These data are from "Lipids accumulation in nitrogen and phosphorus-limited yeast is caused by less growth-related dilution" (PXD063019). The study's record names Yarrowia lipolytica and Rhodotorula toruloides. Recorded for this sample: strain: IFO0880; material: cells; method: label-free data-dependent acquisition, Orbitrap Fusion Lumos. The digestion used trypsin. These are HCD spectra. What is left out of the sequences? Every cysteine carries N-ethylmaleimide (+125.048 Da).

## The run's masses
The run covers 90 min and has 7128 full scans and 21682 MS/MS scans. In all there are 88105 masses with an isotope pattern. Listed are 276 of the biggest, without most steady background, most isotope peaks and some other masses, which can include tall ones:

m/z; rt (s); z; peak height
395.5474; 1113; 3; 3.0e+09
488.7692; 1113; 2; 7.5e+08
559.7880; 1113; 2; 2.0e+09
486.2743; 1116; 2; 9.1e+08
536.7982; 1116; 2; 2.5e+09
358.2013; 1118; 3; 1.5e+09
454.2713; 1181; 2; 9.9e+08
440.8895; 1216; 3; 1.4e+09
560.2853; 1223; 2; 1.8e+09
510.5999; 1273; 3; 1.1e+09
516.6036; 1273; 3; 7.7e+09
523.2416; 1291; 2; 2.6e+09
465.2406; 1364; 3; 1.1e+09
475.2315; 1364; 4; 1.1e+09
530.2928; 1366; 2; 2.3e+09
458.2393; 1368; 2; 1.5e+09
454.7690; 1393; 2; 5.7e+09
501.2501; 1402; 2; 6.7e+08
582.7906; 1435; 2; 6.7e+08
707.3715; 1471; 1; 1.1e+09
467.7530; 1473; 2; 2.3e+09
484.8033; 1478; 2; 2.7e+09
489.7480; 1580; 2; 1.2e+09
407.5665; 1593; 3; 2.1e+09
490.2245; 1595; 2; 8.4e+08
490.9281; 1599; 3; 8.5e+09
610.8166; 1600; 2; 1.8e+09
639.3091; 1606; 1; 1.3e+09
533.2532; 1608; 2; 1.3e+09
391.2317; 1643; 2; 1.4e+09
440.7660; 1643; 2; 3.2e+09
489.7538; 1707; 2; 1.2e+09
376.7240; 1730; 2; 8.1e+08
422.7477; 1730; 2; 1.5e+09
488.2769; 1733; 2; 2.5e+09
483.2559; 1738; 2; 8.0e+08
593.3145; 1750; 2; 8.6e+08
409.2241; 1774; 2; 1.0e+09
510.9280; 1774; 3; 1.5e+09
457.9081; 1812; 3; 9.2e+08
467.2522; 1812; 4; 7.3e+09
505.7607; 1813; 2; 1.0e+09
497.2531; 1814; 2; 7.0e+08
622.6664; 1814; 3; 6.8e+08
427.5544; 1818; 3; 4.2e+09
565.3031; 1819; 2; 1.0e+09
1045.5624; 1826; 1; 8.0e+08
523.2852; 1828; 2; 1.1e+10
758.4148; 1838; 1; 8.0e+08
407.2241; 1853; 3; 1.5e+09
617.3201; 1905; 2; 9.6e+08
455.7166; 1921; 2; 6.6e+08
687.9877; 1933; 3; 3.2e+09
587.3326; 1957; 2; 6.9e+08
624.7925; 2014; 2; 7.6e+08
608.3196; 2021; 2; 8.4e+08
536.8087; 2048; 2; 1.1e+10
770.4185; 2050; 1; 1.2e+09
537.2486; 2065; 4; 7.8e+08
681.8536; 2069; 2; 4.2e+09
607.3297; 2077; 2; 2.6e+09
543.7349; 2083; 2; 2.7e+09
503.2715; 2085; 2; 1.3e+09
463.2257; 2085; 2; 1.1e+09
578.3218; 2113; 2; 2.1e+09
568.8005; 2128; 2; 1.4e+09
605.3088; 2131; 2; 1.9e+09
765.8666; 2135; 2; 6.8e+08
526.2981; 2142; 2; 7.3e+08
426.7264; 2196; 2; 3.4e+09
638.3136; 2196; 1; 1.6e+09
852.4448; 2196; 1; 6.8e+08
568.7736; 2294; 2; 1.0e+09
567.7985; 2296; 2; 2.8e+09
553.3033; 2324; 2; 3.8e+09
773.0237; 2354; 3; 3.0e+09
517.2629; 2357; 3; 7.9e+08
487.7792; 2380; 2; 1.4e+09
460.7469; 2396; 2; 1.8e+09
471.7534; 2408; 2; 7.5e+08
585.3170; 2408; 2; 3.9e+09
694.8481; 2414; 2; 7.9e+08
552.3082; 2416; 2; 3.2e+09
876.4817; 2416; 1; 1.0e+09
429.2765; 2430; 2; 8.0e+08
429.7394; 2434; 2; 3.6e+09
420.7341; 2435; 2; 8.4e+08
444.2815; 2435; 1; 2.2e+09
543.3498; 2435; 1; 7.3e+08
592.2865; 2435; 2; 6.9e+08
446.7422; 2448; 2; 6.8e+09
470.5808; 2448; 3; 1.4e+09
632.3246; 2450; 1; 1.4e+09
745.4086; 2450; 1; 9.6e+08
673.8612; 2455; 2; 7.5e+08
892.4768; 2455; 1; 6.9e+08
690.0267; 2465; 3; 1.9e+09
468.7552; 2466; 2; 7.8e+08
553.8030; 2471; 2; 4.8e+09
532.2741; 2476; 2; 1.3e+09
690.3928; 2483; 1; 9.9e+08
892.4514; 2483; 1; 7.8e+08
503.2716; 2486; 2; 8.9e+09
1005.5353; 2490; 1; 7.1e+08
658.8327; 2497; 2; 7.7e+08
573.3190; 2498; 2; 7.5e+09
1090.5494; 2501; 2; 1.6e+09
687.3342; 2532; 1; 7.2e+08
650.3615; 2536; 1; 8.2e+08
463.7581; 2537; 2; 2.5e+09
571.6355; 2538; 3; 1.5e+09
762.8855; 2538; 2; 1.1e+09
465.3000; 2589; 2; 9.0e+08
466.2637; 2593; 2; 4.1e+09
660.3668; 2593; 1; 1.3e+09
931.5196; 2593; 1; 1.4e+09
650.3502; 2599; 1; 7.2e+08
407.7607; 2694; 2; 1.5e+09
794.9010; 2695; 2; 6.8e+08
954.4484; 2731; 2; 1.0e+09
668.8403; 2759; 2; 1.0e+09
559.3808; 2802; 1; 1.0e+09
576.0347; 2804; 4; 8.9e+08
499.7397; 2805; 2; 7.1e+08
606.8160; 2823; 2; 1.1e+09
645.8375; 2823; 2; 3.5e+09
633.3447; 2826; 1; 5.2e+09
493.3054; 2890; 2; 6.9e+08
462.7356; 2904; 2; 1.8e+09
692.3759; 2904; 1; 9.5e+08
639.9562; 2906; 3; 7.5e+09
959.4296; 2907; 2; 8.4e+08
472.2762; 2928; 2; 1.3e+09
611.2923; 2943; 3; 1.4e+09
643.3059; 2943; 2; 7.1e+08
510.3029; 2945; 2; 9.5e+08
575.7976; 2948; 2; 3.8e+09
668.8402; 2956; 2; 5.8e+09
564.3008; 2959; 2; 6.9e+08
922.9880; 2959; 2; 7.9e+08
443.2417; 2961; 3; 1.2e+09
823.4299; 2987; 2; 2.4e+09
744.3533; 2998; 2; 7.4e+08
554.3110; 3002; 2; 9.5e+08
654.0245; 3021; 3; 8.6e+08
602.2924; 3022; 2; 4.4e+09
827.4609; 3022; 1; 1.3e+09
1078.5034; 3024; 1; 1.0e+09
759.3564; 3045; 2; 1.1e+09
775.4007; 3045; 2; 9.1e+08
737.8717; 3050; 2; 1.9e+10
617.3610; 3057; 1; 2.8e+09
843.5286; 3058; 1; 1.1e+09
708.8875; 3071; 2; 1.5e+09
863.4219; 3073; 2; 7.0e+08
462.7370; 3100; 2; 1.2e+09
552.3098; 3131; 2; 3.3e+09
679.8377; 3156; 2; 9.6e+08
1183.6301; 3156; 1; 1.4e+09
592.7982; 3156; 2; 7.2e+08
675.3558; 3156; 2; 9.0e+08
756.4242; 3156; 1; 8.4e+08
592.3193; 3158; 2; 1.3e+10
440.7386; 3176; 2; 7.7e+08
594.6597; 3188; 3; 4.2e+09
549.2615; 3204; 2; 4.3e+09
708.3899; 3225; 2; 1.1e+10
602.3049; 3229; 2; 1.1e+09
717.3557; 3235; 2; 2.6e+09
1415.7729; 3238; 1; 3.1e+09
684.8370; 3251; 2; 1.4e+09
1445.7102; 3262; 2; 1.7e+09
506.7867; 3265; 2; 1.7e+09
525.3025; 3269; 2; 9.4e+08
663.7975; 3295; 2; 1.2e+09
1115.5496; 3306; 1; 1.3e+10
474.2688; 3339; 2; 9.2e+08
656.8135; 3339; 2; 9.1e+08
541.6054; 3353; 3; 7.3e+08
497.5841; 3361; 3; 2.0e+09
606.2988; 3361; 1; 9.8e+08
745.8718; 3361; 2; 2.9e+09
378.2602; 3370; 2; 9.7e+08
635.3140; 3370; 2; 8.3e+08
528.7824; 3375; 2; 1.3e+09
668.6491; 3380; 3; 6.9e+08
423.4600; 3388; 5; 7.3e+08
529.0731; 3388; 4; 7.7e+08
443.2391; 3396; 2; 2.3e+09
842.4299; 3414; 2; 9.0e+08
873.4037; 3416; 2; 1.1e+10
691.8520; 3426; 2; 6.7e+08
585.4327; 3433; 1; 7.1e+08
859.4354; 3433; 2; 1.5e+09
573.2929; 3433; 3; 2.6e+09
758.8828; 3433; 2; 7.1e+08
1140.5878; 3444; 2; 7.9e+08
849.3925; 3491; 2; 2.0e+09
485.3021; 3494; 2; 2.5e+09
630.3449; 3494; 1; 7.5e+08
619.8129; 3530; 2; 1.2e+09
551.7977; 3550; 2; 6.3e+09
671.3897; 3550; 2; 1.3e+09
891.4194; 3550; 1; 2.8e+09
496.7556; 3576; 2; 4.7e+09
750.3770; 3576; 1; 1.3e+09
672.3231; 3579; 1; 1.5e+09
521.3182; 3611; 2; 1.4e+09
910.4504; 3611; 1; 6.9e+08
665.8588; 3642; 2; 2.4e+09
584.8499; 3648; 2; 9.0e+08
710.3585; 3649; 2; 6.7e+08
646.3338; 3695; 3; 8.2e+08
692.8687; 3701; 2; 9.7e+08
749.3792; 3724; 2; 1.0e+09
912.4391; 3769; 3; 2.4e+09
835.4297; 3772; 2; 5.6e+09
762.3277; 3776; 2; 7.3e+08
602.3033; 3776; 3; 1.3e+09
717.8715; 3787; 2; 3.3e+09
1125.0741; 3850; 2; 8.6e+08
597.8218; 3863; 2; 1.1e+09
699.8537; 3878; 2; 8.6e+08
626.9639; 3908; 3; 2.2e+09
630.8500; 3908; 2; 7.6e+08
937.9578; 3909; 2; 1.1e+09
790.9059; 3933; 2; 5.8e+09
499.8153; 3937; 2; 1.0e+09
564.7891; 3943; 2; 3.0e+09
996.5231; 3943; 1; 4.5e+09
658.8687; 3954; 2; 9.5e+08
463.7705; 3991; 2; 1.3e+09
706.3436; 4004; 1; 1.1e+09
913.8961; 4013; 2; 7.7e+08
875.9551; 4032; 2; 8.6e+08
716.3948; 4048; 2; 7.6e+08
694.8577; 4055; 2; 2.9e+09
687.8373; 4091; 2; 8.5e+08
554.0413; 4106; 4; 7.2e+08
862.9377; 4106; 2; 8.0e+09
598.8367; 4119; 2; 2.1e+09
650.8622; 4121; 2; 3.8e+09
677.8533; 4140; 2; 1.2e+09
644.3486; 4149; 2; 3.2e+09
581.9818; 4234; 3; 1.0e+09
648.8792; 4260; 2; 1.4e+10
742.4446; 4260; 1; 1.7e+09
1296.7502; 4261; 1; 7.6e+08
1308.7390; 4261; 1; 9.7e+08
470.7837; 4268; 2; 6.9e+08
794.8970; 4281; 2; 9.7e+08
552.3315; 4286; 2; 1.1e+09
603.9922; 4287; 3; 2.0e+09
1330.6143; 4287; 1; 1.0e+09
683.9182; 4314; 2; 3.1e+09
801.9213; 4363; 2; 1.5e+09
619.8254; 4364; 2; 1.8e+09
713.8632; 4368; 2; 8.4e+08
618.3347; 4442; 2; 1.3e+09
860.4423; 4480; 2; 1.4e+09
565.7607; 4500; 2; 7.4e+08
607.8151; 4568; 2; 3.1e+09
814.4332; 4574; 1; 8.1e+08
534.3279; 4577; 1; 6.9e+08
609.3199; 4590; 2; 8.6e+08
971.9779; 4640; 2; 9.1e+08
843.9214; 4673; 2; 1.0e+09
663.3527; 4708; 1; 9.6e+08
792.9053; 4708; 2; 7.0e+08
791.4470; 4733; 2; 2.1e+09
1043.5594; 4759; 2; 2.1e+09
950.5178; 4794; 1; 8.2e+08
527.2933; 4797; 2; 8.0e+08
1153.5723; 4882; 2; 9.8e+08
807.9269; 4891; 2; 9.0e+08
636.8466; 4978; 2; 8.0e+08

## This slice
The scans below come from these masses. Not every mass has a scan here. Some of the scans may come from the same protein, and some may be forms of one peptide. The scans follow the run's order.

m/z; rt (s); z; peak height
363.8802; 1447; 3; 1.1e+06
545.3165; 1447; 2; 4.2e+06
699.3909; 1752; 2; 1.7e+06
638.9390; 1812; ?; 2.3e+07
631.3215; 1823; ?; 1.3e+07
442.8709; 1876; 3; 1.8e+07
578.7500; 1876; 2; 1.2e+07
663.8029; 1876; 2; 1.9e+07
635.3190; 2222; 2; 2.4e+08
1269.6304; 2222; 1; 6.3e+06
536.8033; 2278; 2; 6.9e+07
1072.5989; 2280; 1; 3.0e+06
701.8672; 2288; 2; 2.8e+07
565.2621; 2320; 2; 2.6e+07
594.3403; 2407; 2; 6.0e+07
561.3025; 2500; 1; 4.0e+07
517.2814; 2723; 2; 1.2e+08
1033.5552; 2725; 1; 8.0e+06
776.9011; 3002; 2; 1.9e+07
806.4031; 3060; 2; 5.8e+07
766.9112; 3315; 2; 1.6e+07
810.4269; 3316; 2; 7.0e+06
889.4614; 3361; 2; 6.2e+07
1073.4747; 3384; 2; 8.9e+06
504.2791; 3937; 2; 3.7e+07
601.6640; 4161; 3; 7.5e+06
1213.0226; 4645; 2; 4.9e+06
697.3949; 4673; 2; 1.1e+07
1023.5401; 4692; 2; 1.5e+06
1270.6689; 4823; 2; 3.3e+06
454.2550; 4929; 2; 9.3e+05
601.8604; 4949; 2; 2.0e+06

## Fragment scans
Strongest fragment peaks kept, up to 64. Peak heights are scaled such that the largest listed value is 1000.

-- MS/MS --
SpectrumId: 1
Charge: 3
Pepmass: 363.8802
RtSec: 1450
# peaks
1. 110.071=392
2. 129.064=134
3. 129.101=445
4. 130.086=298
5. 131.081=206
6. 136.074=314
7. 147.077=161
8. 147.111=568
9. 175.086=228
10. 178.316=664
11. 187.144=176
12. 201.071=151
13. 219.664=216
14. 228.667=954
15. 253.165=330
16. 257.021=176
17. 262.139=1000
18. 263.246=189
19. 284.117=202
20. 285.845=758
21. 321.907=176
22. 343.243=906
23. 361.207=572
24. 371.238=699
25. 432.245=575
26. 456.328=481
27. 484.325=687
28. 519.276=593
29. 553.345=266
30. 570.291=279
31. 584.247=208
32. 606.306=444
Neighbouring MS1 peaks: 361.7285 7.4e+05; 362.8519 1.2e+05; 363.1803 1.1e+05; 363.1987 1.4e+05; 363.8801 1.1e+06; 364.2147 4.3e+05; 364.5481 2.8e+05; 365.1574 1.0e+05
Potential peptides: {"IRTISSAVDK": "99%"}
From: histidine--tRNA ligase (AAT19DRAFT_8575, A0A2T0AHM0)
Fragment ions: 129.10 -> y1-H2O | 130.09 -> y1-NH3 | 147.11 -> y1 | 253.17 -> b2-NH3 | 262.14 -> y2 | 343.24 -> a3 | 361.21 -> y3 | 371.24 -> b3 | 432.25 -> y4 | 456.33 -> a4 | 484.33 -> b4 | 519.28 -> y5 | 553.35 -> b5-H2O | 606.31 -> y6

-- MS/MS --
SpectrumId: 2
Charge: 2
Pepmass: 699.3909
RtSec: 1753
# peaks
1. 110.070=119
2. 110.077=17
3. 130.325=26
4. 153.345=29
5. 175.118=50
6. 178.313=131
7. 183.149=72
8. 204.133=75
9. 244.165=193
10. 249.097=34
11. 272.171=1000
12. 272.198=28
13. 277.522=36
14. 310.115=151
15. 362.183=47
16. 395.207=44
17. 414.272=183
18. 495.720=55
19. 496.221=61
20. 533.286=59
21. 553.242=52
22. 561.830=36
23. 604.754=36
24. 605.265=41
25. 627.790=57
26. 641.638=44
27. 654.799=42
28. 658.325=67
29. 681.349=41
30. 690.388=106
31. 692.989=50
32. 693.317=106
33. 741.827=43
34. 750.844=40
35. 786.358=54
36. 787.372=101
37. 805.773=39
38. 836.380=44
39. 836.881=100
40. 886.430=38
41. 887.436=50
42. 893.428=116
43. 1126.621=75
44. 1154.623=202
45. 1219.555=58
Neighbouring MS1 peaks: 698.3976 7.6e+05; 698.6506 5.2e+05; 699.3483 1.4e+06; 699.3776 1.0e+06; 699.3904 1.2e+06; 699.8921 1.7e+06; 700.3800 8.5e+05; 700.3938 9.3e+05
Potential peptides: no reliable match

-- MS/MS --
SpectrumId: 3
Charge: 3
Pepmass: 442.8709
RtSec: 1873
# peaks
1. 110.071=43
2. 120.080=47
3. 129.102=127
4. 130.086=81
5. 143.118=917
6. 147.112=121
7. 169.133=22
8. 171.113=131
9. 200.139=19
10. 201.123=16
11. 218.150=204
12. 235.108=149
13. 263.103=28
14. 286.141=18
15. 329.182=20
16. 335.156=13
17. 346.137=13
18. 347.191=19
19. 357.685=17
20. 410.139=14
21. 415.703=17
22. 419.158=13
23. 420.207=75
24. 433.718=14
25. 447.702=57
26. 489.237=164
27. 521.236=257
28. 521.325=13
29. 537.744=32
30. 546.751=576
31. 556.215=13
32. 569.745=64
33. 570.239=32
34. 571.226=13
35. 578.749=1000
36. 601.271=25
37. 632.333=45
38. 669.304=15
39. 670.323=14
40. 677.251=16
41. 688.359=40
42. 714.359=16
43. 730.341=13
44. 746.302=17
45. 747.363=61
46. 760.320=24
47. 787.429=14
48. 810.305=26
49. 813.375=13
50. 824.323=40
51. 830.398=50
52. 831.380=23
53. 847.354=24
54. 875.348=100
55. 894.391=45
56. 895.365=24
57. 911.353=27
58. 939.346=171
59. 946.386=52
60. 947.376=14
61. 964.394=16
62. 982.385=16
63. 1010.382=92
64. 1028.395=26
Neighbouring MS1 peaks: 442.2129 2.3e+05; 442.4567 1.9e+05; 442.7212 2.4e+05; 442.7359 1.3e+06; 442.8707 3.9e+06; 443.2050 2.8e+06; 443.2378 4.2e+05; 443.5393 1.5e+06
Potential peptides: {"GLDFM[+15.9949]DREEAK": "99%"}
From: Phosphoglycerate mutase family protein (AAT19DRAFT_9949, A0A2T0A1F5)
Fragment ions: 120.08 -> immonium F | 129.10 -> y1-H2O | 130.09 -> y1-NH3 | 143.12 -> a2 | 147.11 -> y1 | 171.11 -> b2 | 200.14 -> y2-H2O | 201.12 -> y2-NH3 | 218.15 -> y2 | 235.11 -> internal DF-CO | 263.10 -> internal DF | 286.14 -> b3 | 329.18 -> y3-H2O | 347.19 -> y3 | 410.14 -> internal DFM[+15.9949] | 415.70 -> y7-CH4SO++ | 447.70 -> y7++ | 489.24 -> y8-CH4SO++ | 521.24 -> y8++ | 546.75 -> y9-CH4SO++ | 569.75 -> y9-H2O++ | 570.24 -> y9-NH3++ | 578.75 -> y9++ | 632.33 -> y5 | 730.34 -> y6-NH3 | 747.36 -> y6 | 830.40 -> y7-CH4SO | 894.39 -> y7

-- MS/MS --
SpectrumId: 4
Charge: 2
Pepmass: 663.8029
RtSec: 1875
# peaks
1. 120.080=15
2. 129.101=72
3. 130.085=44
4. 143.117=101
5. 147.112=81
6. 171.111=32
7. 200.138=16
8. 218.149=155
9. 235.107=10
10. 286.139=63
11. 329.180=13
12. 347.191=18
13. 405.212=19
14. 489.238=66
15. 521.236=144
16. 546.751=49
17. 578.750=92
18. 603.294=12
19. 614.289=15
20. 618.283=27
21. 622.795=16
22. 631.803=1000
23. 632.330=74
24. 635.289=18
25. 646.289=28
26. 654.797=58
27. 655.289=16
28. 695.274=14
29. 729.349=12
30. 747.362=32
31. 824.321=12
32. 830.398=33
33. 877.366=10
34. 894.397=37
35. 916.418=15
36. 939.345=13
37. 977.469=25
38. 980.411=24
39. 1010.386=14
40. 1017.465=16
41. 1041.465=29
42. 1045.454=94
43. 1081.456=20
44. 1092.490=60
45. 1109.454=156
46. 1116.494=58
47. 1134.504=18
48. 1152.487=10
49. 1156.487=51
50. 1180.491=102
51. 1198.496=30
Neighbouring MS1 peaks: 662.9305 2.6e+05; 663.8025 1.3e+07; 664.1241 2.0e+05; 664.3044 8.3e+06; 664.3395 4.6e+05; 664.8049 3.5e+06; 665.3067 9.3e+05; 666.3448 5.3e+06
Same neutral mass as scan 3, at another charge and at about the same time. Shared peaks include scan 3's y1, y2, y3, y5, y6, y7, y8++ and y9++.
Potential peptides: {"GLDFM[+15.9949]DREEAK": "99%"}
From: Phosphoglycerate mutase family protein (AAT19DRAFT_9949, A0A2T0A1F5)
Fragment ions: 120.08 -> immonium F | 129.10 -> y1-H2O | 130.09 -> y1-NH3 | 143.12 -> a2 | 147.11 -> y1 | 171.11 -> b2 | 200.14 -> y2-H2O | 218.15 -> y2 | 286.14 -> b3 | 329.18 -> y3-H2O | 347.19 -> y3 | 489.24 -> y8-CH4SO++ | 521.24 -> y8++ | 546.75 -> y9-CH4SO++ | 578.75 -> y9++ | 603.29 -> y10-CH4SO++ | 631.80 -> parent-CH4SO++ | 632.33 -> y5 | 635.29 -> y10++ | 654.80 -> parent-H2O++ | 655.29 -> parent-NH3++ | 695.27 -> b6 | 729.35 -> y6-H2O | 747.36 -> y6 | 830.40 -> y7-CH4SO | 877.37 -> y7-NH3 | 894.40 -> y7 | 916.42 -> b8-CH4SO | 977.47 -> y8-CH4SO | 980.41 -> b8 | 1041.47 -> y8 | 1045.45 -> b9-CH4SO | 1081.46 -> a9 | 1092.49 -> y9-CH4SO | 1109.45 -> b9 | 1116.49 -> b10-CH4SO | 1156.49 -> y9 | 1180.49 -> b10

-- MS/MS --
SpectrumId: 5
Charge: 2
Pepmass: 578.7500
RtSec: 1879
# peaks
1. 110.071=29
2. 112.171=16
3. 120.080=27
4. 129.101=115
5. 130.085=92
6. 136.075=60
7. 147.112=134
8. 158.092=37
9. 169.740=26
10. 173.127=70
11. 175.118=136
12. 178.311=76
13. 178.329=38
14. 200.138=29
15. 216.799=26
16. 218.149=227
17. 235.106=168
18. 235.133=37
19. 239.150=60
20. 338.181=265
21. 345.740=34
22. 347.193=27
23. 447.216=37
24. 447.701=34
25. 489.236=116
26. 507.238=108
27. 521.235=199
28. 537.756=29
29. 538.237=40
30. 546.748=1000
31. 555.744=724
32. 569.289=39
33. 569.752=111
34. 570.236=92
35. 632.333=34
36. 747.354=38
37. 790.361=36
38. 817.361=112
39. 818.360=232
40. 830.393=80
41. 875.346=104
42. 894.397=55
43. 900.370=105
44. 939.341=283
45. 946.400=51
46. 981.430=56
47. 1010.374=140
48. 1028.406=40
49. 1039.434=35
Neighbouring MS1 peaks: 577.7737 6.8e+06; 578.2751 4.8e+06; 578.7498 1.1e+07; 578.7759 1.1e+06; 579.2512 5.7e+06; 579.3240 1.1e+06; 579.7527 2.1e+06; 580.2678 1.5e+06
Compared with scan 3, this peptide measures about 170.11 Da lighter. The two peak together, so the shorter may have broken off the longer in the ion source. Recurring here: scan 3's y1, y2, y3, y5, y6, y7, y7++ and y8++.
Potential peptides: {"DFM[+15.9949]DREEAK": "99%"}
From: Phosphoglycerate mutase family protein (AAT19DRAFT_9949, A0A2T0A1F5)
Fragment ions: 120.08 -> immonium F | 129.10 -> y1-H2O | 130.09 -> y1-NH3 | 147.11 -> y1 | 200.14 -> y2-H2O | 218.15 -> y2 | 235.11 -> a2 | 347.19 -> y3 | 447.70 -> y7++ | 489.24 -> y8-CH4SO++ | 521.24 -> y8++ | 546.75 -> parent-CH4SO++ | 569.75 -> parent-H2O++ | 570.24 -> parent-NH3++ | 632.33 -> y5 | 747.35 -> y6 | 830.39 -> y7-CH4SO | 875.35 -> b7-CH4SO | 894.40 -> y7 | 939.34 -> b7 | 1010.37 -> b8

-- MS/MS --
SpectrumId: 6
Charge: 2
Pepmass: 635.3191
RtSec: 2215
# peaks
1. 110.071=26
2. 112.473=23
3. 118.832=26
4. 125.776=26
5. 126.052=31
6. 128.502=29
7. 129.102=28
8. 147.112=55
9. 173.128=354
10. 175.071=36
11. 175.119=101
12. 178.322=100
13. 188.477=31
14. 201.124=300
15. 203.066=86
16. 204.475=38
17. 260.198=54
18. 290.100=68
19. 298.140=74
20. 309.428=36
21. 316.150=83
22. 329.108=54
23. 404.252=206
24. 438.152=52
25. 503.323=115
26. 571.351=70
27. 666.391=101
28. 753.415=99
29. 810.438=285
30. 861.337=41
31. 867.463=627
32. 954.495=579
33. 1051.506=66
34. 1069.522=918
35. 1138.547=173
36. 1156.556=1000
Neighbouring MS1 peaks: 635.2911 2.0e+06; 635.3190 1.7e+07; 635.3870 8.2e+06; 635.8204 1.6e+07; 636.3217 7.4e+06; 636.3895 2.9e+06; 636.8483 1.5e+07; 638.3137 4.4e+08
Potential peptides: {"ISDSGGSYVGSIK": "99%"}
From: non-specific serine/threonine protein kinase (RHTO0S_10e04412g, A0A061B5H8)
Fragment ions: 129.10 -> y1-H2O | 147.11 -> y1 | 173.13 -> a2 | 175.07 -> internal SD-CO | 201.12 -> b2 | 203.07 -> internal SD | 260.20 -> y2 | 290.10 -> internal SDS | 298.14 -> b3-H2O | 316.15 -> b3 | 404.25 -> y4 | 503.32 -> y5 | 666.39 -> y6 | 753.42 -> y7 | 810.44 -> y8 | 867.46 -> y9 | 954.50 -> y10 | 1051.51 -> y11-H2O | 1069.52 -> y11 | 1138.55 -> y12-H2O | 1156.56 -> y12

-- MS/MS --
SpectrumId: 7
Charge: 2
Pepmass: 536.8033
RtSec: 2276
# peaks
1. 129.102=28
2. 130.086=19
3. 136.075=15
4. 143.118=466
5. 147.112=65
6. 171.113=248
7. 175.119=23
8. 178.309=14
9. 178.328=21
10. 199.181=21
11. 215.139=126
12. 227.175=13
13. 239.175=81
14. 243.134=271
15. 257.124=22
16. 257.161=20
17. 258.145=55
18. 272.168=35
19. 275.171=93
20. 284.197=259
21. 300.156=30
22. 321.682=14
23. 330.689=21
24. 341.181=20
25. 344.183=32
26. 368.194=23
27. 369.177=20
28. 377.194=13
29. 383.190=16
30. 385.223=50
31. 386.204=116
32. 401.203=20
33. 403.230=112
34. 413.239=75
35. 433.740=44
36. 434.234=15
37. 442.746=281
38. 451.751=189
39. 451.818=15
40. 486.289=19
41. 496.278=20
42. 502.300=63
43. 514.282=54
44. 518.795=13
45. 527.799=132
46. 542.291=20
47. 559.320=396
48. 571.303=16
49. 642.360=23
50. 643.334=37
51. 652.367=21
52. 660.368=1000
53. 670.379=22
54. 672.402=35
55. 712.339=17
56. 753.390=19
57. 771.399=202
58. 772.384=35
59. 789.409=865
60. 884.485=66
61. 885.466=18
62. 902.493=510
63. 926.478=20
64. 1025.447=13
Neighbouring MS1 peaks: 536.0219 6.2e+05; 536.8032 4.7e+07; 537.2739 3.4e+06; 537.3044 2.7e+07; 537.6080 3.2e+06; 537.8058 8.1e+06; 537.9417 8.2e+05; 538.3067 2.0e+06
Potential peptides: {"GLLETGVQQK": "99%"}
From: Proteophosphoglycan ppg4 (FGENESH: predicted gene_3.478, A0A0K3CG42)
Fragment ions: 129.10 -> y1-H2O | 130.09 -> y1-NH3 | 143.12 -> a2 | 147.11 -> y1 | 171.11 -> b2 | 199.18 -> internal LL-CO | 215.14 -> internal LE-CO | 227.18 -> internal LL | 243.13 -> internal LE | 257.12 -> internal QQ | 257.16 -> y2-H2O | 258.15 -> y2-NH3 | 275.17 -> y2 | 284.20 -> b3 | 321.68 -> y6-H2O++ | 330.69 -> y6++ | 344.18 -> internal LET | 386.20 -> y3-NH3 | 401.20 -> internal LETG | 403.23 -> y3 | 413.24 -> b4 | 442.75 -> y8-H2O++ | 451.75 -> y8++ | 486.29 -> a5 | 496.28 -> b5-H2O | 502.30 -> y4 | 514.28 -> b5 | 527.80 -> parent-H2O++ | 542.29 -> y5-NH3 | 559.32 -> y5 | 571.30 -> b6 | 642.36 -> y6-H2O | 652.37 -> b7-H2O | 660.37 -> y6 | 670.38 -> b7 | 771.40 -> y7-H2O | 772.38 -> y7-NH3 | 789.41 -> y7 | 884.49 -> y8-H2O | 885.47 -> y8-NH3 | 902.49 -> y8

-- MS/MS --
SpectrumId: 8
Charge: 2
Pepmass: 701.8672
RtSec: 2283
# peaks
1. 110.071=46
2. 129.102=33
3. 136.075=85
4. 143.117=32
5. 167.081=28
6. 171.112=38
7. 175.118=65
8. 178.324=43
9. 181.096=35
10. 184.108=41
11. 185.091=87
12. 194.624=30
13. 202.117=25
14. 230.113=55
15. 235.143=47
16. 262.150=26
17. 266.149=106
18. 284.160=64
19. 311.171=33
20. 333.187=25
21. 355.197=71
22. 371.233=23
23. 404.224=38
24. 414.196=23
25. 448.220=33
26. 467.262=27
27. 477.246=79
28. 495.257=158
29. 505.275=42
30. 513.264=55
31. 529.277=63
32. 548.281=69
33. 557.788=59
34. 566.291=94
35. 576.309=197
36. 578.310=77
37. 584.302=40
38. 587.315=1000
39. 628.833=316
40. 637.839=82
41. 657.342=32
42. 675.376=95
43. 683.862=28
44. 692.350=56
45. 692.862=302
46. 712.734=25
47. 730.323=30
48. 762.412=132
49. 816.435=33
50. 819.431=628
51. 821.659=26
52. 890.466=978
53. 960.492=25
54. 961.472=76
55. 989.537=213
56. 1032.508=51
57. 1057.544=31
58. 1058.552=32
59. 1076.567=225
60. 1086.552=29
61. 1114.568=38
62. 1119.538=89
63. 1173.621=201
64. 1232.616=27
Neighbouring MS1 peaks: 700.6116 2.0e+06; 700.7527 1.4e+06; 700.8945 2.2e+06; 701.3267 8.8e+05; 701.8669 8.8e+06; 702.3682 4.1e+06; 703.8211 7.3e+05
Potential peptides: {"AGTPSVAGSVATAASR": "99%"}
From: BY PROTMAP: gi|472587033|gb|EMS24532.1| vacuolar sorting protein, Vps52/Sac2 family protein [Rhodosporidium toruloides NP11] gi|647394782|emb|CDR36016.1| RHTO0S01e12332g1_1 [Rhodosporidium toruloides] (FGENESH: predicted gene_2.355, A0A0K3C9Y3)
Fragment ions: 143.12 -> internal VA-CO | 167.08 -> internal PS-H2O | 171.11 -> internal VA | 175.12 -> y1 | 185.09 -> internal PS | 202.12 -> a3 | 230.11 -> b3 | 262.15 -> y2 | 266.15 -> internal PSV-H2O | 284.16 -> internal PSV | 333.19 -> y3 | 355.20 -> internal PSVA | 404.22 -> y4 | 414.20 -> b5 | 495.26 -> b6-H2O | 505.28 -> y5 | 513.26 -> b6 | 566.29 -> b7-H2O | 576.31 -> y6 | 578.31 -> y13-H2O++ | 584.30 -> b7 | 587.32 -> y13++ | 628.83 -> y14-H2O++ | 637.84 -> y14++ | 657.34 -> y15-H2O++ | 675.38 -> y7 | 692.86 -> parent-H2O++ | 762.41 -> y8 | 819.43 -> y9 | 890.47 -> y10 | 989.54 -> y11 | 1058.55 -> y12-H2O | 1076.57 -> y12 | 1173.62 -> y13

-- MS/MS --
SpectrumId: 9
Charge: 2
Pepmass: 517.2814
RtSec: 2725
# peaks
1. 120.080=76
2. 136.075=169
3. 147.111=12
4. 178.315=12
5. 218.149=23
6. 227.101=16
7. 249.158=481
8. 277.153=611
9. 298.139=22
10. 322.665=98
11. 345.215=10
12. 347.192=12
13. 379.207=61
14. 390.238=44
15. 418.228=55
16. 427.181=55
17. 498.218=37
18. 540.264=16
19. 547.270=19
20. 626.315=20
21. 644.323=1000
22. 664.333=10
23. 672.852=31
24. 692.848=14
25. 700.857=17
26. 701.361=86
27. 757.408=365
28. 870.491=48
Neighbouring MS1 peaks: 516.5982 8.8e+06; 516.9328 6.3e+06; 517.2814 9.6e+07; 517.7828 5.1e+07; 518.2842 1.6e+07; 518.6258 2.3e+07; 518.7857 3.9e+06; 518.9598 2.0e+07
Potential peptides: {"YLIPEAEAK": "99%"}
From: non-specific serine/threonine protein kinase (RHTO0S_10e04412g, A0A061B5H8)
Fragment ions: 136.08 -> immonium Y | 147.11 -> y1 | 218.15 -> y2 | 227.10 -> internal PE | 249.16 -> a2 | 277.15 -> b2 | 298.14 -> internal PEA | 322.67 -> y6++ | 347.19 -> y3 | 379.21 -> y7++ | 390.24 -> b3 | 418.23 -> y4 | 427.18 -> internal PEAE | 498.22 -> internal PEAEA | 547.27 -> y5 | 626.32 -> y6-H2O | 644.32 -> y6 | 757.41 -> y7 | 870.49 -> y8

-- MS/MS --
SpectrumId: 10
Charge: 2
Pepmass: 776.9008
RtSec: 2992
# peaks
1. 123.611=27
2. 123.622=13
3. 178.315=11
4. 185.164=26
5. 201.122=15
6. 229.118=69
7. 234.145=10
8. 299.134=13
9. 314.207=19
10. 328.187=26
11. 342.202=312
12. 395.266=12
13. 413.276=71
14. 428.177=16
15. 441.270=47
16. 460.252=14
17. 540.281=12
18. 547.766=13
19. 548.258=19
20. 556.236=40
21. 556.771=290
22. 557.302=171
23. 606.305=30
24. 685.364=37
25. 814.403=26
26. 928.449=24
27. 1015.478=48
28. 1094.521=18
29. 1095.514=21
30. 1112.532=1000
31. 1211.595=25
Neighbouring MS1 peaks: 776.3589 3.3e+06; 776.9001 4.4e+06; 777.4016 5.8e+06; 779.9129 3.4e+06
Potential peptides: {"LDLVPSNEQPPTSR": "99%"}
From: Proteophosphoglycan ppg4 (FGENESH: predicted gene_8.253, A0A0K3CIR5)
Fragment ions: 201.12 -> a2 | 229.12 -> b2 | 299.13 -> internal PSN | 314.21 -> a3 | 328.19 -> internal DLV | 342.20 -> b3 | 413.28 -> a4 | 428.18 -> internal PSNE | 441.27 -> b4 | 460.25 -> y4 | 540.28 -> y5-NH3 | 547.77 -> y10-H2O++ | 548.26 -> y10-NH3++ | 556.24 -> internal PSNEQ | 556.77 -> y10++ | 557.30 -> y5 | 606.31 -> y11++ | 685.36 -> y6 | 814.40 -> y7 | 928.45 -> y8 | 1015.48 -> y9 | 1094.52 -> y10-H2O | 1095.51 -> y10-NH3 | 1112.53 -> y10 | 1211.60 -> y11

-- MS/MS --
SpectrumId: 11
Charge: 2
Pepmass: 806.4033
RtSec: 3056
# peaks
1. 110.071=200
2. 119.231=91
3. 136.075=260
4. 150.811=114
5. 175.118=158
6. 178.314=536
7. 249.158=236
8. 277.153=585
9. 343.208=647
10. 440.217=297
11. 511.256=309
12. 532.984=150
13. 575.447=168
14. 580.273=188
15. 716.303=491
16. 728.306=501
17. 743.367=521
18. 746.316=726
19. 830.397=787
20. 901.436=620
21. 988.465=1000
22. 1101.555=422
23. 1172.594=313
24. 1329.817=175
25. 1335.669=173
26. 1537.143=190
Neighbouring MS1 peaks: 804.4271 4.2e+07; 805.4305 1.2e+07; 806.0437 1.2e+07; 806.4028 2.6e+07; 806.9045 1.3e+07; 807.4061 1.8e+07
Potential peptides: {"IYYALSASPTSDPAR": "99%"}
From: Serine/arginine repetitive matrix protein 2 (FGENESH: predicted gene_7.178, A0A0K3CH58)
Fragment ions: 136.08 -> immonium Y | 175.12 -> y1 | 249.16 -> a2 | 277.15 -> b2 | 343.21 -> y3 | 440.22 -> b3 | 511.26 -> b4 | 743.37 -> y7 | 830.40 -> y8 | 901.44 -> y9 | 988.47 -> y10 | 1101.56 -> y11 | 1172.59 -> y12 | 1335.67 -> y13

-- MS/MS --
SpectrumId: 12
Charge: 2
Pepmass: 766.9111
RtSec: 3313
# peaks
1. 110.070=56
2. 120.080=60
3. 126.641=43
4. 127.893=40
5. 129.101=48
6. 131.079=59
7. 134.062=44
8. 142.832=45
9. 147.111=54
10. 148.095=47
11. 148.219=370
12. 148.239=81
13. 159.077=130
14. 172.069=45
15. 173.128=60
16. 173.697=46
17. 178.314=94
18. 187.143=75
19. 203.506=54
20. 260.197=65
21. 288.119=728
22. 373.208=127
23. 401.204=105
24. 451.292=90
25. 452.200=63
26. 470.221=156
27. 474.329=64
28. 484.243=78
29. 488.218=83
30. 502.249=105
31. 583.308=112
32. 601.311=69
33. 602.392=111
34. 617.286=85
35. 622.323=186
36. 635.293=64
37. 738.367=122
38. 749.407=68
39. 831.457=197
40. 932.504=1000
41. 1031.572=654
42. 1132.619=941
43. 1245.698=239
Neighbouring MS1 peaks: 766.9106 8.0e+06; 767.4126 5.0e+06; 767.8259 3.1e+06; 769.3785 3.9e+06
Potential peptides: {"TGEITVTNDGATILK": "99%"}
From: CCT-beta (AAT19DRAFT_8410, A0A2T0AH70)
Fragment ions: 129.10 -> y1-H2O | 131.08 -> a2 | 147.11 -> y1 | 159.08 -> b2 | 260.20 -> y2 | 288.12 -> b3 | 373.21 -> a4 | 401.20 -> b4 | 474.33 -> y4 | 484.24 -> b5-H2O | 502.25 -> b5 | 583.31 -> b6-H2O | 602.39 -> y6 | 831.46 -> y8 | 932.50 -> y9 | 1031.57 -> y10 | 1132.62 -> y11 | 1245.70 -> y12

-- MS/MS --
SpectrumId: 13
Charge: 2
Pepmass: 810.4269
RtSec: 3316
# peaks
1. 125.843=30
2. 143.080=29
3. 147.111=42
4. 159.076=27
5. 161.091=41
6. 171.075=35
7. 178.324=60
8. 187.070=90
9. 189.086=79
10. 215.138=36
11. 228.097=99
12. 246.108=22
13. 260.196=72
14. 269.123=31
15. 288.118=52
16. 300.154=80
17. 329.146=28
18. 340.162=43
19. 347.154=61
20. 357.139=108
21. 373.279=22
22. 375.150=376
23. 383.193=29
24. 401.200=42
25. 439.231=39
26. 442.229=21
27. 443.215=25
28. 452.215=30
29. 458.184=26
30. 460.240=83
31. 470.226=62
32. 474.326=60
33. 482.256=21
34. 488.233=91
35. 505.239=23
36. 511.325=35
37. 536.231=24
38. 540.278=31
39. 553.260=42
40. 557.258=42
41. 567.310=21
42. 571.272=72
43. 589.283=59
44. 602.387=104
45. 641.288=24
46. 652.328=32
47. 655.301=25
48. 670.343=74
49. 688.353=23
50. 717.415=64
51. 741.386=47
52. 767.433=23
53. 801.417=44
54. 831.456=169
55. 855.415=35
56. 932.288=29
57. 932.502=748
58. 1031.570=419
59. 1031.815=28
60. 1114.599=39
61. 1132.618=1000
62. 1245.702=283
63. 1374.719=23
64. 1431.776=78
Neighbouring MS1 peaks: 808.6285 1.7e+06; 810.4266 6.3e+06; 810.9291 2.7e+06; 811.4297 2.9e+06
Relative to scan 12, the neutral mass is about 87.03 Da heavier. The two peak together, so the shorter may have broken off the longer in the ion source. Shared peaks include that scan's y2, y4, y6, y8, y9, y10, y11 and y12. Shifted by that mass: scan 12's b2 to 246.11 (b3 here), b3 to 375.15 (b4 here), b4 to 488.23 (b5 here), b5 to 589.28 (b6 here).
Potential peptides: {"STGEITVTNDGATILK": "99%"}
From: CCT-beta (AAT19DRAFT_8410, A0A2T0AH70)
Fragment ions: 147.11 -> y1 | 159.08 -> internal TG | 161.09 -> a2 | 171.08 -> b2-H2O | 187.07 -> internal GE | 189.09 -> b2 | 215.14 -> internal IT | 228.10 -> b3-H2O | 246.11 -> b3 | 260.20 -> y2 | 288.12 -> internal TGE | 300.15 -> internal GEI | 347.15 -> a4 | 357.14 -> b4-H2O | 373.28 -> y3 | 375.15 -> b4 | 401.20 -> internal TGEI | 460.24 -> a5 | 470.23 -> b5-H2O | 474.33 -> y4 | 488.23 -> b5 | 571.27 -> b6-H2O | 589.28 -> b6 | 602.39 -> y6 | 670.34 -> b7-H2O | 688.35 -> b7 | 717.42 -> y7 | 801.42 -> parent-H2O++ | 831.46 -> y8 | 932.50 -> y9 | 1031.57 -> y10 | 1114.60 -> y11-H2O | 1132.62 -> y11 | 1245.70 -> y12 | 1431.78 -> y14

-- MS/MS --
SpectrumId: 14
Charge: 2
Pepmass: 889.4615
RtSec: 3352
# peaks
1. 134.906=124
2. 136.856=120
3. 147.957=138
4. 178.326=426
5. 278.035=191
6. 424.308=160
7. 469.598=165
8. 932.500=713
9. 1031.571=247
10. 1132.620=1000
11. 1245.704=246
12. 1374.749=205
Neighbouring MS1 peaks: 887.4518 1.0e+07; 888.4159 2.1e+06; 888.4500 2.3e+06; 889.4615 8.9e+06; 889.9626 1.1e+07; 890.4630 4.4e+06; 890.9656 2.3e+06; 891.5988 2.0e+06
Against scan 13, the neutral mass is about 158.07 Da heavier. The peaks in common include scan 13's y9, y10, y11 and y12.
Potential peptides: {"SASTGEITVTNDGATILK": "90%"}
From: CCT-beta (AAT19DRAFT_8410, A0A2T0AH70)
Fragment ions: 932.50 -> y9 | 1031.57 -> y10 | 1132.62 -> y11 | 1245.70 -> y12 | 1374.75 -> y13

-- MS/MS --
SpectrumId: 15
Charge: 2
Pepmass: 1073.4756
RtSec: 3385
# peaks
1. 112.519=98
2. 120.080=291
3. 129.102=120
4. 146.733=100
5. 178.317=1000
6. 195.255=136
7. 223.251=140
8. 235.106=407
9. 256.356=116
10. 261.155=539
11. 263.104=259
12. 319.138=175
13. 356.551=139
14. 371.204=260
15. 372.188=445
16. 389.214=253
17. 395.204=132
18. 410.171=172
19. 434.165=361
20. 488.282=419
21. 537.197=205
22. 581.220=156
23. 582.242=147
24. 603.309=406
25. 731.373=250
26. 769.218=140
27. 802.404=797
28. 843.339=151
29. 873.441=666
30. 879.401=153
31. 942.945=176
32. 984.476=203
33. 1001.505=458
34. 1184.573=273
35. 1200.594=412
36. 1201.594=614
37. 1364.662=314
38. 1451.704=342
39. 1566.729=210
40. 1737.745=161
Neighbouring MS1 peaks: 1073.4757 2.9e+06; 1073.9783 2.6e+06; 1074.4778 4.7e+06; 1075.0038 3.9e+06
Potential peptides: {"DFFGNDSYQAQAAQDVQNK": "99%"}
From: Phosphoglycerate mutase family protein (AAT19DRAFT_9949, A0A2T0A1F5)
Fragment ions: 120.08 -> immonium F | 129.10 -> y1-H2O | 235.11 -> a2 | 261.16 -> y2 | 263.10 -> b2 | 319.14 -> internal FGN | 371.20 -> y3-H2O | 372.19 -> y3-NH3 | 389.21 -> y3 | 410.17 -> b3 | 434.17 -> internal FGND | 488.28 -> y4 | 603.31 -> y5 | 731.37 -> y6 | 802.40 -> y7 | 873.44 -> y8 | 984.48 -> y9-NH3 | 1001.51 -> y9 | 1200.59 -> y11

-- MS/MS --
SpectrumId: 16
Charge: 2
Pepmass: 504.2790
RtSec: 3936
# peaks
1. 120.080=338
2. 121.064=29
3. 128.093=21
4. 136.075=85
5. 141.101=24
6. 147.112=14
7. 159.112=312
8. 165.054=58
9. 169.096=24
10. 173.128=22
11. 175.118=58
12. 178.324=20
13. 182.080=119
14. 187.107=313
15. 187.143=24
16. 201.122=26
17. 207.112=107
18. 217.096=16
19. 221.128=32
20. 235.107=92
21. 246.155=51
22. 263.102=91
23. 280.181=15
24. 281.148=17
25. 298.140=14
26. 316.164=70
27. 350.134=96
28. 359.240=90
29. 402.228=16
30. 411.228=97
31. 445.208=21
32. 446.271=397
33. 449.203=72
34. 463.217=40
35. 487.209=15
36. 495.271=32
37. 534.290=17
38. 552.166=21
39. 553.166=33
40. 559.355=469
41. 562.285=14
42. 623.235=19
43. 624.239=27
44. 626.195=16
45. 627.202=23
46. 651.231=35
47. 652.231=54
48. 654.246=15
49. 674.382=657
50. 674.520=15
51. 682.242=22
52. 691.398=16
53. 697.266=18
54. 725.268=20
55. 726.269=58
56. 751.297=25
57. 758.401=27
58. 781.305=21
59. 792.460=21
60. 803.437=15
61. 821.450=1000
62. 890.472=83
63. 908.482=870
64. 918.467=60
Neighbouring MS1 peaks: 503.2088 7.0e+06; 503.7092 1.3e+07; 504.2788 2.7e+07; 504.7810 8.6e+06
Potential peptides: {"VSFDLSLAR": "99%"}
From: histidine--tRNA ligase (AAT19DRAFT_8575, A0A2T0AHM0)
Fragment ions: 120.08 -> immonium F | 159.11 -> a2 | 169.10 -> b2-H2O | 173.13 -> internal LS-CO | 175.12 -> y1 | 187.11 -> b2 | 201.12 -> internal LS | 207.11 -> internal SF-CO | 217.10 -> internal SF-H2O | 235.11 -> internal SF | 246.16 -> y2 | 263.10 -> internal FD | 280.18 -> y5++ | 316.16 -> b3-H2O | 350.13 -> internal SFD | 359.24 -> y3 | 402.23 -> y7-H2O++ | 411.23 -> y7++ | 446.27 -> y4 | 449.20 -> b4 | 463.22 -> internal SFDL | 495.27 -> parent-H2O++ | 534.29 -> a5 | 559.36 -> y5 | 562.29 -> b5 | 674.38 -> y6 | 803.44 -> y7-H2O | 821.45 -> y7 | 890.47 -> y8-H2O | 908.48 -> y8

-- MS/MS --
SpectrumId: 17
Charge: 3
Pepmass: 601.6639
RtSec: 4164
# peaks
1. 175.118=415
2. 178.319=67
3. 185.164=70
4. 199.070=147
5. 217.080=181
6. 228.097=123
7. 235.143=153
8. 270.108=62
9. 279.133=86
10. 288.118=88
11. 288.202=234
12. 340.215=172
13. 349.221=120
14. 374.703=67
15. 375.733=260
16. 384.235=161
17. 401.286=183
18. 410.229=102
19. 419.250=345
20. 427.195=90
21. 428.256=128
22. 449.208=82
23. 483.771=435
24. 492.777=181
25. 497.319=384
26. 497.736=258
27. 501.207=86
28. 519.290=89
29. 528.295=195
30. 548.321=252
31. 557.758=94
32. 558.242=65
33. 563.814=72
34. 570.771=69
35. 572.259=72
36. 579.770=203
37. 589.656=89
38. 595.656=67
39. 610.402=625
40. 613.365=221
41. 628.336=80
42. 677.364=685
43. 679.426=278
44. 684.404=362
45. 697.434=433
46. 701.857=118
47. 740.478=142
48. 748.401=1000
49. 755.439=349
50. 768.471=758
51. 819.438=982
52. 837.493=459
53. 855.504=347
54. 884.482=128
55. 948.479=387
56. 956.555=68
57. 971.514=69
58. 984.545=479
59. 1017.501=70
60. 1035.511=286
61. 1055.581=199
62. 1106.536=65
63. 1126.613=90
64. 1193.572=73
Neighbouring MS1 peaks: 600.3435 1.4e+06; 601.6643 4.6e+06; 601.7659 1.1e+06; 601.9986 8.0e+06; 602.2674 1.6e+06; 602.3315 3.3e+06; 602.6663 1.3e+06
Potential peptides: {"RQVILSASEAAEM[+15.9949]ILR": "99%"}
From: CCT-beta (AAT19DRAFT_8410, A0A2T0AH70)
Fragment ions: 175.12 -> y1 | 199.07 -> internal SE-H2O | 217.08 -> internal SE | 270.11 -> internal ASE-H2O | 288.12 -> internal ASE | 288.20 -> y2 | 340.22 -> b6-H2O++ | 349.22 -> b6++ | 374.70 -> y6++ | 375.73 -> b7-H2O++ | 384.24 -> b3 | 401.29 -> y3 | 419.25 -> b8-H2O++ | 428.26 -> b8++ | 483.77 -> b9-H2O++ | 492.78 -> b9++ | 497.32 -> b4 | 519.29 -> b10-H2O++ | 528.30 -> b10++ | 548.32 -> y4 | 563.81 -> b11++ | 595.66 -> parent-H2O+++ | 610.40 -> b5 | 613.37 -> y5-CH4SO | 628.34 -> b12++ | 677.36 -> y5 | 679.43 -> b6-H2O | 684.40 -> y6-CH4SO | 697.43 -> b6 | 701.86 -> b13++ | 740.48 -> a7 | 748.40 -> y6 | 755.44 -> y7-CH4SO | 768.47 -> b7 | 819.44 -> y7 | 837.49 -> b8-H2O | 855.50 -> b8 | 884.48 -> y8-CH4SO | 948.48 -> y8 | 956.56 -> a9 | 971.51 -> y9-CH4SO | 984.55 -> b9 | 1017.50 -> y9-H2O | 1035.51 -> y9 | 1055.58 -> b10 | 1126.61 -> b11 | 1193.57 -> y11

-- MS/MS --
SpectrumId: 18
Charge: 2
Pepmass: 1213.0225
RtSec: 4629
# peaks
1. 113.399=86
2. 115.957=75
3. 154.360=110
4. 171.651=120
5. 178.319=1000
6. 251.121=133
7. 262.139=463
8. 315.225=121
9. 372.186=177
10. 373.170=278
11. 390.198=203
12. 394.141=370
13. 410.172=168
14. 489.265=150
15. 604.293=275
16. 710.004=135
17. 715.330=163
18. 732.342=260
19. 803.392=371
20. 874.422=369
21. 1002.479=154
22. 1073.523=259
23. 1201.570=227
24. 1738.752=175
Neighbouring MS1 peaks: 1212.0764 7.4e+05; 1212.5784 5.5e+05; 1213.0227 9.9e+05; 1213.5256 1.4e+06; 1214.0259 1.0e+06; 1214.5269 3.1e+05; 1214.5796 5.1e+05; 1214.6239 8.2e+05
Potential peptides: {"MFDFFGNDSYQAQAAQDVQN[+0.9840]K": "95%"}
From: Phosphoglycerate mutase family protein (AAT19DRAFT_9949, A0A2T0A1F5)
Fragment ions: 251.12 -> a2 | 262.14 -> y2 | 372.19 -> y3-H2O | 373.17 -> y3-NH3 | 390.20 -> y3 | 394.14 -> b3 | 410.17 -> internal FDF | 489.27 -> y4 | 604.29 -> y5 | 715.33 -> y6-NH3 | 732.34 -> y6 | 803.39 -> y7 | 874.42 -> y8 | 1002.48 -> y9 | 1073.52 -> y10 | 1201.57 -> y11

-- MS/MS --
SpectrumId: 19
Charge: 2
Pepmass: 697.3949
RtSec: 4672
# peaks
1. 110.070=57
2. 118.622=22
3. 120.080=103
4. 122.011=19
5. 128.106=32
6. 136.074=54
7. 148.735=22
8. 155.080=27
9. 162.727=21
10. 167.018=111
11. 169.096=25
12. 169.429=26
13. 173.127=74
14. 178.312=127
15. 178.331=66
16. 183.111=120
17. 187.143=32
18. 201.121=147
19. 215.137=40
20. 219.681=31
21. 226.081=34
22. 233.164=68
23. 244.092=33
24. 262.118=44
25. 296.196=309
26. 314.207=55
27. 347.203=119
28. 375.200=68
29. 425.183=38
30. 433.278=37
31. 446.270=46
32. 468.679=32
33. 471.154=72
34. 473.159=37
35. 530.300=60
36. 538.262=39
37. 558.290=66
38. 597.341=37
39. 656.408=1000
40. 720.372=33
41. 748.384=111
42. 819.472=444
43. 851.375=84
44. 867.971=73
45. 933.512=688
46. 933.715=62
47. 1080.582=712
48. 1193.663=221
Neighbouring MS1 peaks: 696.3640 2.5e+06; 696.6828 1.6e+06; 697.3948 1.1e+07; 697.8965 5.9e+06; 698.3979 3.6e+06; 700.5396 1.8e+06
Potential peptides: {"VTLFNYPLVTAR": "99%"}
From: Proteophosphoglycan ppg4 (FGENESH: predicted gene_8.253, A0A0K3CIR5)
Fragment ions: 120.08 -> immonium F | 136.07 -> immonium Y | 173.13 -> a2 | 183.11 -> b2-H2O | 187.14 -> internal TL-CO | 201.12 -> b2 | 215.14 -> internal TL | 262.12 -> internal FN | 296.20 -> b3-H2O | 314.21 -> b3 | 347.20 -> y3 | 375.20 -> internal LFN | 425.18 -> internal FNY | 446.27 -> y4 | 538.26 -> internal LFNY | 558.29 -> b5-NH3 | 597.34 -> y10++ | 656.41 -> y6 | 720.37 -> b6-H2O | 819.47 -> y7 | 933.51 -> y8 | 1080.58 -> y9 | 1193.66 -> y10

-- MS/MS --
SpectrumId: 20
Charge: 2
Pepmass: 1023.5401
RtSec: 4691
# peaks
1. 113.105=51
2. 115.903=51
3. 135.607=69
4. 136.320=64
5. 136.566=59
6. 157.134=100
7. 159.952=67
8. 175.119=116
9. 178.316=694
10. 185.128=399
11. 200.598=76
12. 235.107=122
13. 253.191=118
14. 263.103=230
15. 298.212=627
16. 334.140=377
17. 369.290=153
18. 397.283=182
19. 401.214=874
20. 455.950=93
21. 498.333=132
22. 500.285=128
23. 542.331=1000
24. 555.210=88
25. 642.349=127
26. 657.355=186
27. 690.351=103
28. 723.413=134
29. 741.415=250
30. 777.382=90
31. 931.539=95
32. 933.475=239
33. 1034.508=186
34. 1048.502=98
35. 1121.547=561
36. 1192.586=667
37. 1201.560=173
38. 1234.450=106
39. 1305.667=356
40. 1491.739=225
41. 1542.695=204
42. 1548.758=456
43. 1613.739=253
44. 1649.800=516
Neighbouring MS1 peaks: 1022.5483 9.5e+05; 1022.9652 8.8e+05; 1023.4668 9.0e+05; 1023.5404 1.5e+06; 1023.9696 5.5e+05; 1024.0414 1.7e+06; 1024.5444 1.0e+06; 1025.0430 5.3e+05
Potential peptides: {"LALVTGGEIASTFEDPQAVK": "99%"}
From: CCT-beta (AAT19DRAFT_8410, A0A2T0AH70)
Fragment ions: 157.13 -> a2 | 185.13 -> b2 | 298.21 -> b3 | 397.28 -> b4 | 498.33 -> b5 | 542.33 -> y5 | 657.36 -> y6 | 723.41 -> b8-H2O | 741.42 -> b8 | 933.48 -> y8 | 1034.51 -> y9 | 1121.55 -> y10 | 1192.59 -> y11 | 1305.67 -> y12 | 1491.74 -> y14 | 1548.76 -> y15 | 1649.80 -> y16

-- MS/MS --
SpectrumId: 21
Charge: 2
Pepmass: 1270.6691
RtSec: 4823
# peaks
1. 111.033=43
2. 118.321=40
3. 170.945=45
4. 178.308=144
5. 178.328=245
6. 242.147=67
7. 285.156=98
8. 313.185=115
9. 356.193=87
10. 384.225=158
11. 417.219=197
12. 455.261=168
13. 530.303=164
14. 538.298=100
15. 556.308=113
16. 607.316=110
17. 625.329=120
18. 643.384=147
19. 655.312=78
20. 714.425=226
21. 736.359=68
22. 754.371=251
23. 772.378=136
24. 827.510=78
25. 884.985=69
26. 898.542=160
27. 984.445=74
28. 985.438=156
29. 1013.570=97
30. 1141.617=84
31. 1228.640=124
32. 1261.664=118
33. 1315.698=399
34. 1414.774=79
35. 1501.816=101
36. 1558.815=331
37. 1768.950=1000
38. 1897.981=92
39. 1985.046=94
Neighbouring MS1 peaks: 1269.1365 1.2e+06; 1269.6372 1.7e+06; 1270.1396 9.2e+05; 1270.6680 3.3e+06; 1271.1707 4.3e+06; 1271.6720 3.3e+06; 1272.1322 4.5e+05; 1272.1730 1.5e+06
Potential peptides: {"AAVAAATSEPIGSVSSGADALALLNQR": "99%"}
From: BY PROTMAP: gi|472587033|gb|EMS24532.1| vacuolar sorting protein, Vps52/Sac2 family protein [Rhodosporidium toruloides NP11] gi|647394782|emb|CDR36016.1| RHTO0S01e12332g1_1 [Rhodosporidium toruloides] (FGENESH: predicted gene_2.355, A0A0K3C9Y3)
Fragment ions: 242.15 -> b3 | 313.19 -> b4 | 356.19 -> internal LNQ | 384.23 -> b5 | 417.22 -> y3 | 455.26 -> b6 | 530.30 -> y4 | 538.30 -> b7-H2O | 556.31 -> b7 | 625.33 -> b8-H2O | 643.38 -> y5 | 714.43 -> y6 | 754.37 -> b9-H2O | 772.38 -> b9 | 827.51 -> y7 | 884.99 -> y18++ | 898.54 -> y8 | 1013.57 -> y9 | 1141.62 -> y11 | 1261.66 -> parent-H2O++ | 1315.70 -> y13 | 1414.77 -> y14 | 1501.82 -> y15 | 1558.82 -> y16 | 1768.95 -> y18 | 1897.98 -> b22 | 1985.05 -> y20

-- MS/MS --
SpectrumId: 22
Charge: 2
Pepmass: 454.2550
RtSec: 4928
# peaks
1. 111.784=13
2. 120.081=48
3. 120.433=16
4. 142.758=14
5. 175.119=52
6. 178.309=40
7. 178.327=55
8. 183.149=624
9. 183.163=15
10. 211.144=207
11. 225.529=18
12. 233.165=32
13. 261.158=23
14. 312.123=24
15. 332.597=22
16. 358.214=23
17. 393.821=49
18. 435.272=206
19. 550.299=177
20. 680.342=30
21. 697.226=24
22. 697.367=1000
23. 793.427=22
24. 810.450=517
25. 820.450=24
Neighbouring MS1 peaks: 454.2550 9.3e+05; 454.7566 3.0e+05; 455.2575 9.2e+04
Potential peptides: {"PLFDFLR": "95%", "PIFDFIR": "5%"}
Mass alone cannot separate the I and L versions.
From: BY PROTMAP: gi|472587033|gb|EMS24532.1| vacuolar sorting protein, Vps52/Sac2 family protein [Rhodosporidium toruloides NP11] gi|647394782|emb|CDR36016.1| RHTO0S01e12332g1_1 [Rhodosporidium toruloides] (FGENESH: predicted gene_2.355, A0A0K3C9Y3)
Fragment ions for the leading candidate: 120.08 -> immonium F | 175.12 -> y1 | 183.15 -> a2 | 211.14 -> b2 | 233.17 -> internal LF-CO | 261.16 -> internal LF | 358.21 -> b3 | 435.27 -> y3 | 550.30 -> y4 | 680.34 -> y5-NH3 | 697.37 -> y5 | 793.43 -> y6-NH3 | 810.45 -> y6

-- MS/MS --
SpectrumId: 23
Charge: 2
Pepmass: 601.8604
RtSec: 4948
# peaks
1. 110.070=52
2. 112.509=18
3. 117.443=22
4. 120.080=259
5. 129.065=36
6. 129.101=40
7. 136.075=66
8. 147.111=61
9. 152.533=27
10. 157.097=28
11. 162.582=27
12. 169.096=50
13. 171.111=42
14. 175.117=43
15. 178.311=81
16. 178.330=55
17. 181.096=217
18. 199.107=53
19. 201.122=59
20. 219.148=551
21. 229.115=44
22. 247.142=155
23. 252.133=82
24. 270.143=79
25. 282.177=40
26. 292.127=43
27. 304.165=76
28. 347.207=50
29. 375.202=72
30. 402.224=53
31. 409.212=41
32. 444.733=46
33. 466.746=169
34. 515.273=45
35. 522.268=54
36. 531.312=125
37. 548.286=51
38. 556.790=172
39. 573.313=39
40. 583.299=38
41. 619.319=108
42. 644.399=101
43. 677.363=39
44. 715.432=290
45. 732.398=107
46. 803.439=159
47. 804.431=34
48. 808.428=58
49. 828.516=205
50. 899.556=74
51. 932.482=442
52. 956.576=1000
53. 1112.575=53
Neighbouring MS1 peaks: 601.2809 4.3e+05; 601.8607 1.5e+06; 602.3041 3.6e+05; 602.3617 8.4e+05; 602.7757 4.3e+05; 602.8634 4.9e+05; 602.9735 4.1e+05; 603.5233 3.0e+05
Potential peptides: {"FVGALALGDLVK": "99%"}
From: CCT-beta (AAT19DRAFT_8410, A0A2T0AH70)
Fragment ions: 120.08 -> immonium F | 129.07 -> internal GA | 129.10 -> y1-H2O | 147.11 -> y1 | 157.10 -> internal VG | 171.11 -> internal LG | 201.12 -> internal DL-CO | 219.15 -> a2 | 229.12 -> internal DL | 247.14 -> b2 | 304.17 -> b3 | 347.21 -> a4 | 375.20 -> b4 | 531.31 -> y5 | 644.40 -> y6 | 715.43 -> y7 | 828.52 -> y8 | 899.56 -> y9 | 956.58 -> y10

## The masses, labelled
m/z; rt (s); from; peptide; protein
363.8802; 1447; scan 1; IRTISSAVDK; histidine--tRNA ligase (A0A2T0AHM0)
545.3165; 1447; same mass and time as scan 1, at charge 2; IRTISSAVDK; histidine--tRNA ligase (A0A2T0AHM0)
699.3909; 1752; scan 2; unassigned; -
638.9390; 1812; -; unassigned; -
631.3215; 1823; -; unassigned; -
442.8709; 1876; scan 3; GLDFM[+15.9949]DREEAK; Phosphoglycerate mutase family protein (A0A2T0A1F5)
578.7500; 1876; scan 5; DFM[+15.9949]DREEAK; Phosphoglycerate mutase family protein (A0A2T0A1F5)
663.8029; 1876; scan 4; GLDFM[+15.9949]DREEAK; Phosphoglycerate mutase family protein (A0A2T0A1F5)
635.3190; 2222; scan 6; ISDSGGSYVGSIK; non-specific serine/threonine protein kinase (A0A061B5H8)
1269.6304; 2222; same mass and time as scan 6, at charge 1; ISDSGGSYVGSIK; non-specific serine/threonine protein kinase (A0A061B5H8)
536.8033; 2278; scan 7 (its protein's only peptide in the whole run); GLLETGVQQK; Proteophosphoglycan ppg4 (A0A0K3CG42) (rests on one peptide)
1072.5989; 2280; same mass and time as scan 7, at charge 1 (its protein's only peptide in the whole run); GLLETGVQQK; Proteophosphoglycan ppg4 (A0A0K3CG42) (rests on one peptide)
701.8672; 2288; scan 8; AGTPSVAGSVATAASR; BY PROTMAP: gi|472587033|gb|EMS24532.1| vacuolar sorting protein, Vps52/Sac2 family protein [Rhodosporidium toruloides NP11] gi|647394782|emb|CDR36016.1| RHTO0S01e12332g1_1 [Rhodosporidium toruloides] (A0A0K3C9Y3)
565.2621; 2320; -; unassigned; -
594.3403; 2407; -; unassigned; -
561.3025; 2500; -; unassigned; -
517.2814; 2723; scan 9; YLIPEAEAK; non-specific serine/threonine protein kinase (A0A061B5H8)
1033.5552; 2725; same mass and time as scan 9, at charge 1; YLIPEAEAK; non-specific serine/threonine protein kinase (A0A061B5H8)
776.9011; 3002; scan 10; LDLVPSNEQPPTSR; Proteophosphoglycan ppg4 (A0A0K3CIR5)
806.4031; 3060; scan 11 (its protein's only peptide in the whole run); IYYALSASPTSDPAR; Serine/arginine repetitive matrix protein 2 (A0A0K3CH58) (rests on one peptide)
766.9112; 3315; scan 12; TGEITVTNDGATILK; CCT-beta (A0A2T0AH70)
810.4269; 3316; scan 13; STGEITVTNDGATILK; CCT-beta (A0A2T0AH70)
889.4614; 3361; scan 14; SASTGEITVTNDGATILK; CCT-beta (A0A2T0AH70)
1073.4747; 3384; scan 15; DFFGNDSYQAQAAQDVQNK; Phosphoglycerate mutase family protein (A0A2T0A1F5)
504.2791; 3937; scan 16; VSFDLSLAR; histidine--tRNA ligase (A0A2T0AHM0)
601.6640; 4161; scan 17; RQVILSASEAAEM[+15.9949]ILR; CCT-beta (A0A2T0AH70)
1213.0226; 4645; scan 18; MFDFFGNDSYQAQAAQDVQN[+0.9840]K; Phosphoglycerate mutase family protein (A0A2T0A1F5)
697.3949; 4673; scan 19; VTLFNYPLVTAR; Proteophosphoglycan ppg4 (A0A0K3CIR5)
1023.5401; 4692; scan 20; LALVTGGEIASTFEDPQAVK; CCT-beta (A0A2T0AH70)
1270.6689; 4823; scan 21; AAVAAATSEPIGSVSSGADALALLNQR; BY PROTMAP: gi|472587033|gb|EMS24532.1| vacuolar sorting protein, Vps52/Sac2 family protein [Rhodosporidium toruloides NP11] gi|647394782|emb|CDR36016.1| RHTO0S01e12332g1_1 [Rhodosporidium toruloides] (A0A0K3C9Y3)
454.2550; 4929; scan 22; PLFDFLR; BY PROTMAP: gi|472587033|gb|EMS24532.1| vacuolar sorting protein, Vps52/Sac2 family protein [Rhodosporidium toruloides NP11] gi|647394782|emb|CDR36016.1| RHTO0S01e12332g1_1 [Rhodosporidium toruloides] (A0A0K3C9Y3)
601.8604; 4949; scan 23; FVGALALGDLVK; CCT-beta (A0A2T0AH70)

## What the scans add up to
- Scans 1 and 16: 2 peptides of histidine--tRNA ligase (AAT19DRAFT_8575, A0A2T0AHM0). These scans cover residues 266-275 and 353-361 of its 582 residues.
- Scans 3, 4, 5, 15 and 18: 4 peptides of Phosphoglycerate mutase family protein (AAT19DRAFT_9949, A0A2T0A1F5). These scans cover residues 1-21 and 79-89 of its 105 residues.
- Scans 6 and 9: 2 peptides of non-specific serine/threonine protein kinase (RHTO0S_10e04412g, A0A061B5H8). These scans cover residues 313-325 and 592-600 of its 719 residues.
- Scans 8, 21 and 22: 3 peptides of BY PROTMAP: gi|472587033|gb|EMS24532.1| vacuolar sorting protein, Vps52/Sac2 family protein [Rhodosporidium toruloides NP11] gi|647394782|emb|CDR36016.1| RHTO0S01e12332g1_1 [Rhodosporidium toruloides] (FGENESH: predicted gene_2.355, A0A0K3C9Y3). These scans cover residues 233-239, 280-306 and 430-445 of its 694 residues.
- Scans 10 and 19: 2 peptides of Proteophosphoglycan ppg4 (FGENESH: predicted gene_8.253, A0A0K3CIR5). These scans cover residues 265-278 and 502-513 of its 689 residues.
- Scans 12, 13, 14, 17, 20 and 23: 6 peptides of CCT-beta (AAT19DRAFT_8410, A0A2T0AH70). These scans cover residues 23-34, 48-65, 317-336 and 495-510 of its 525 residues.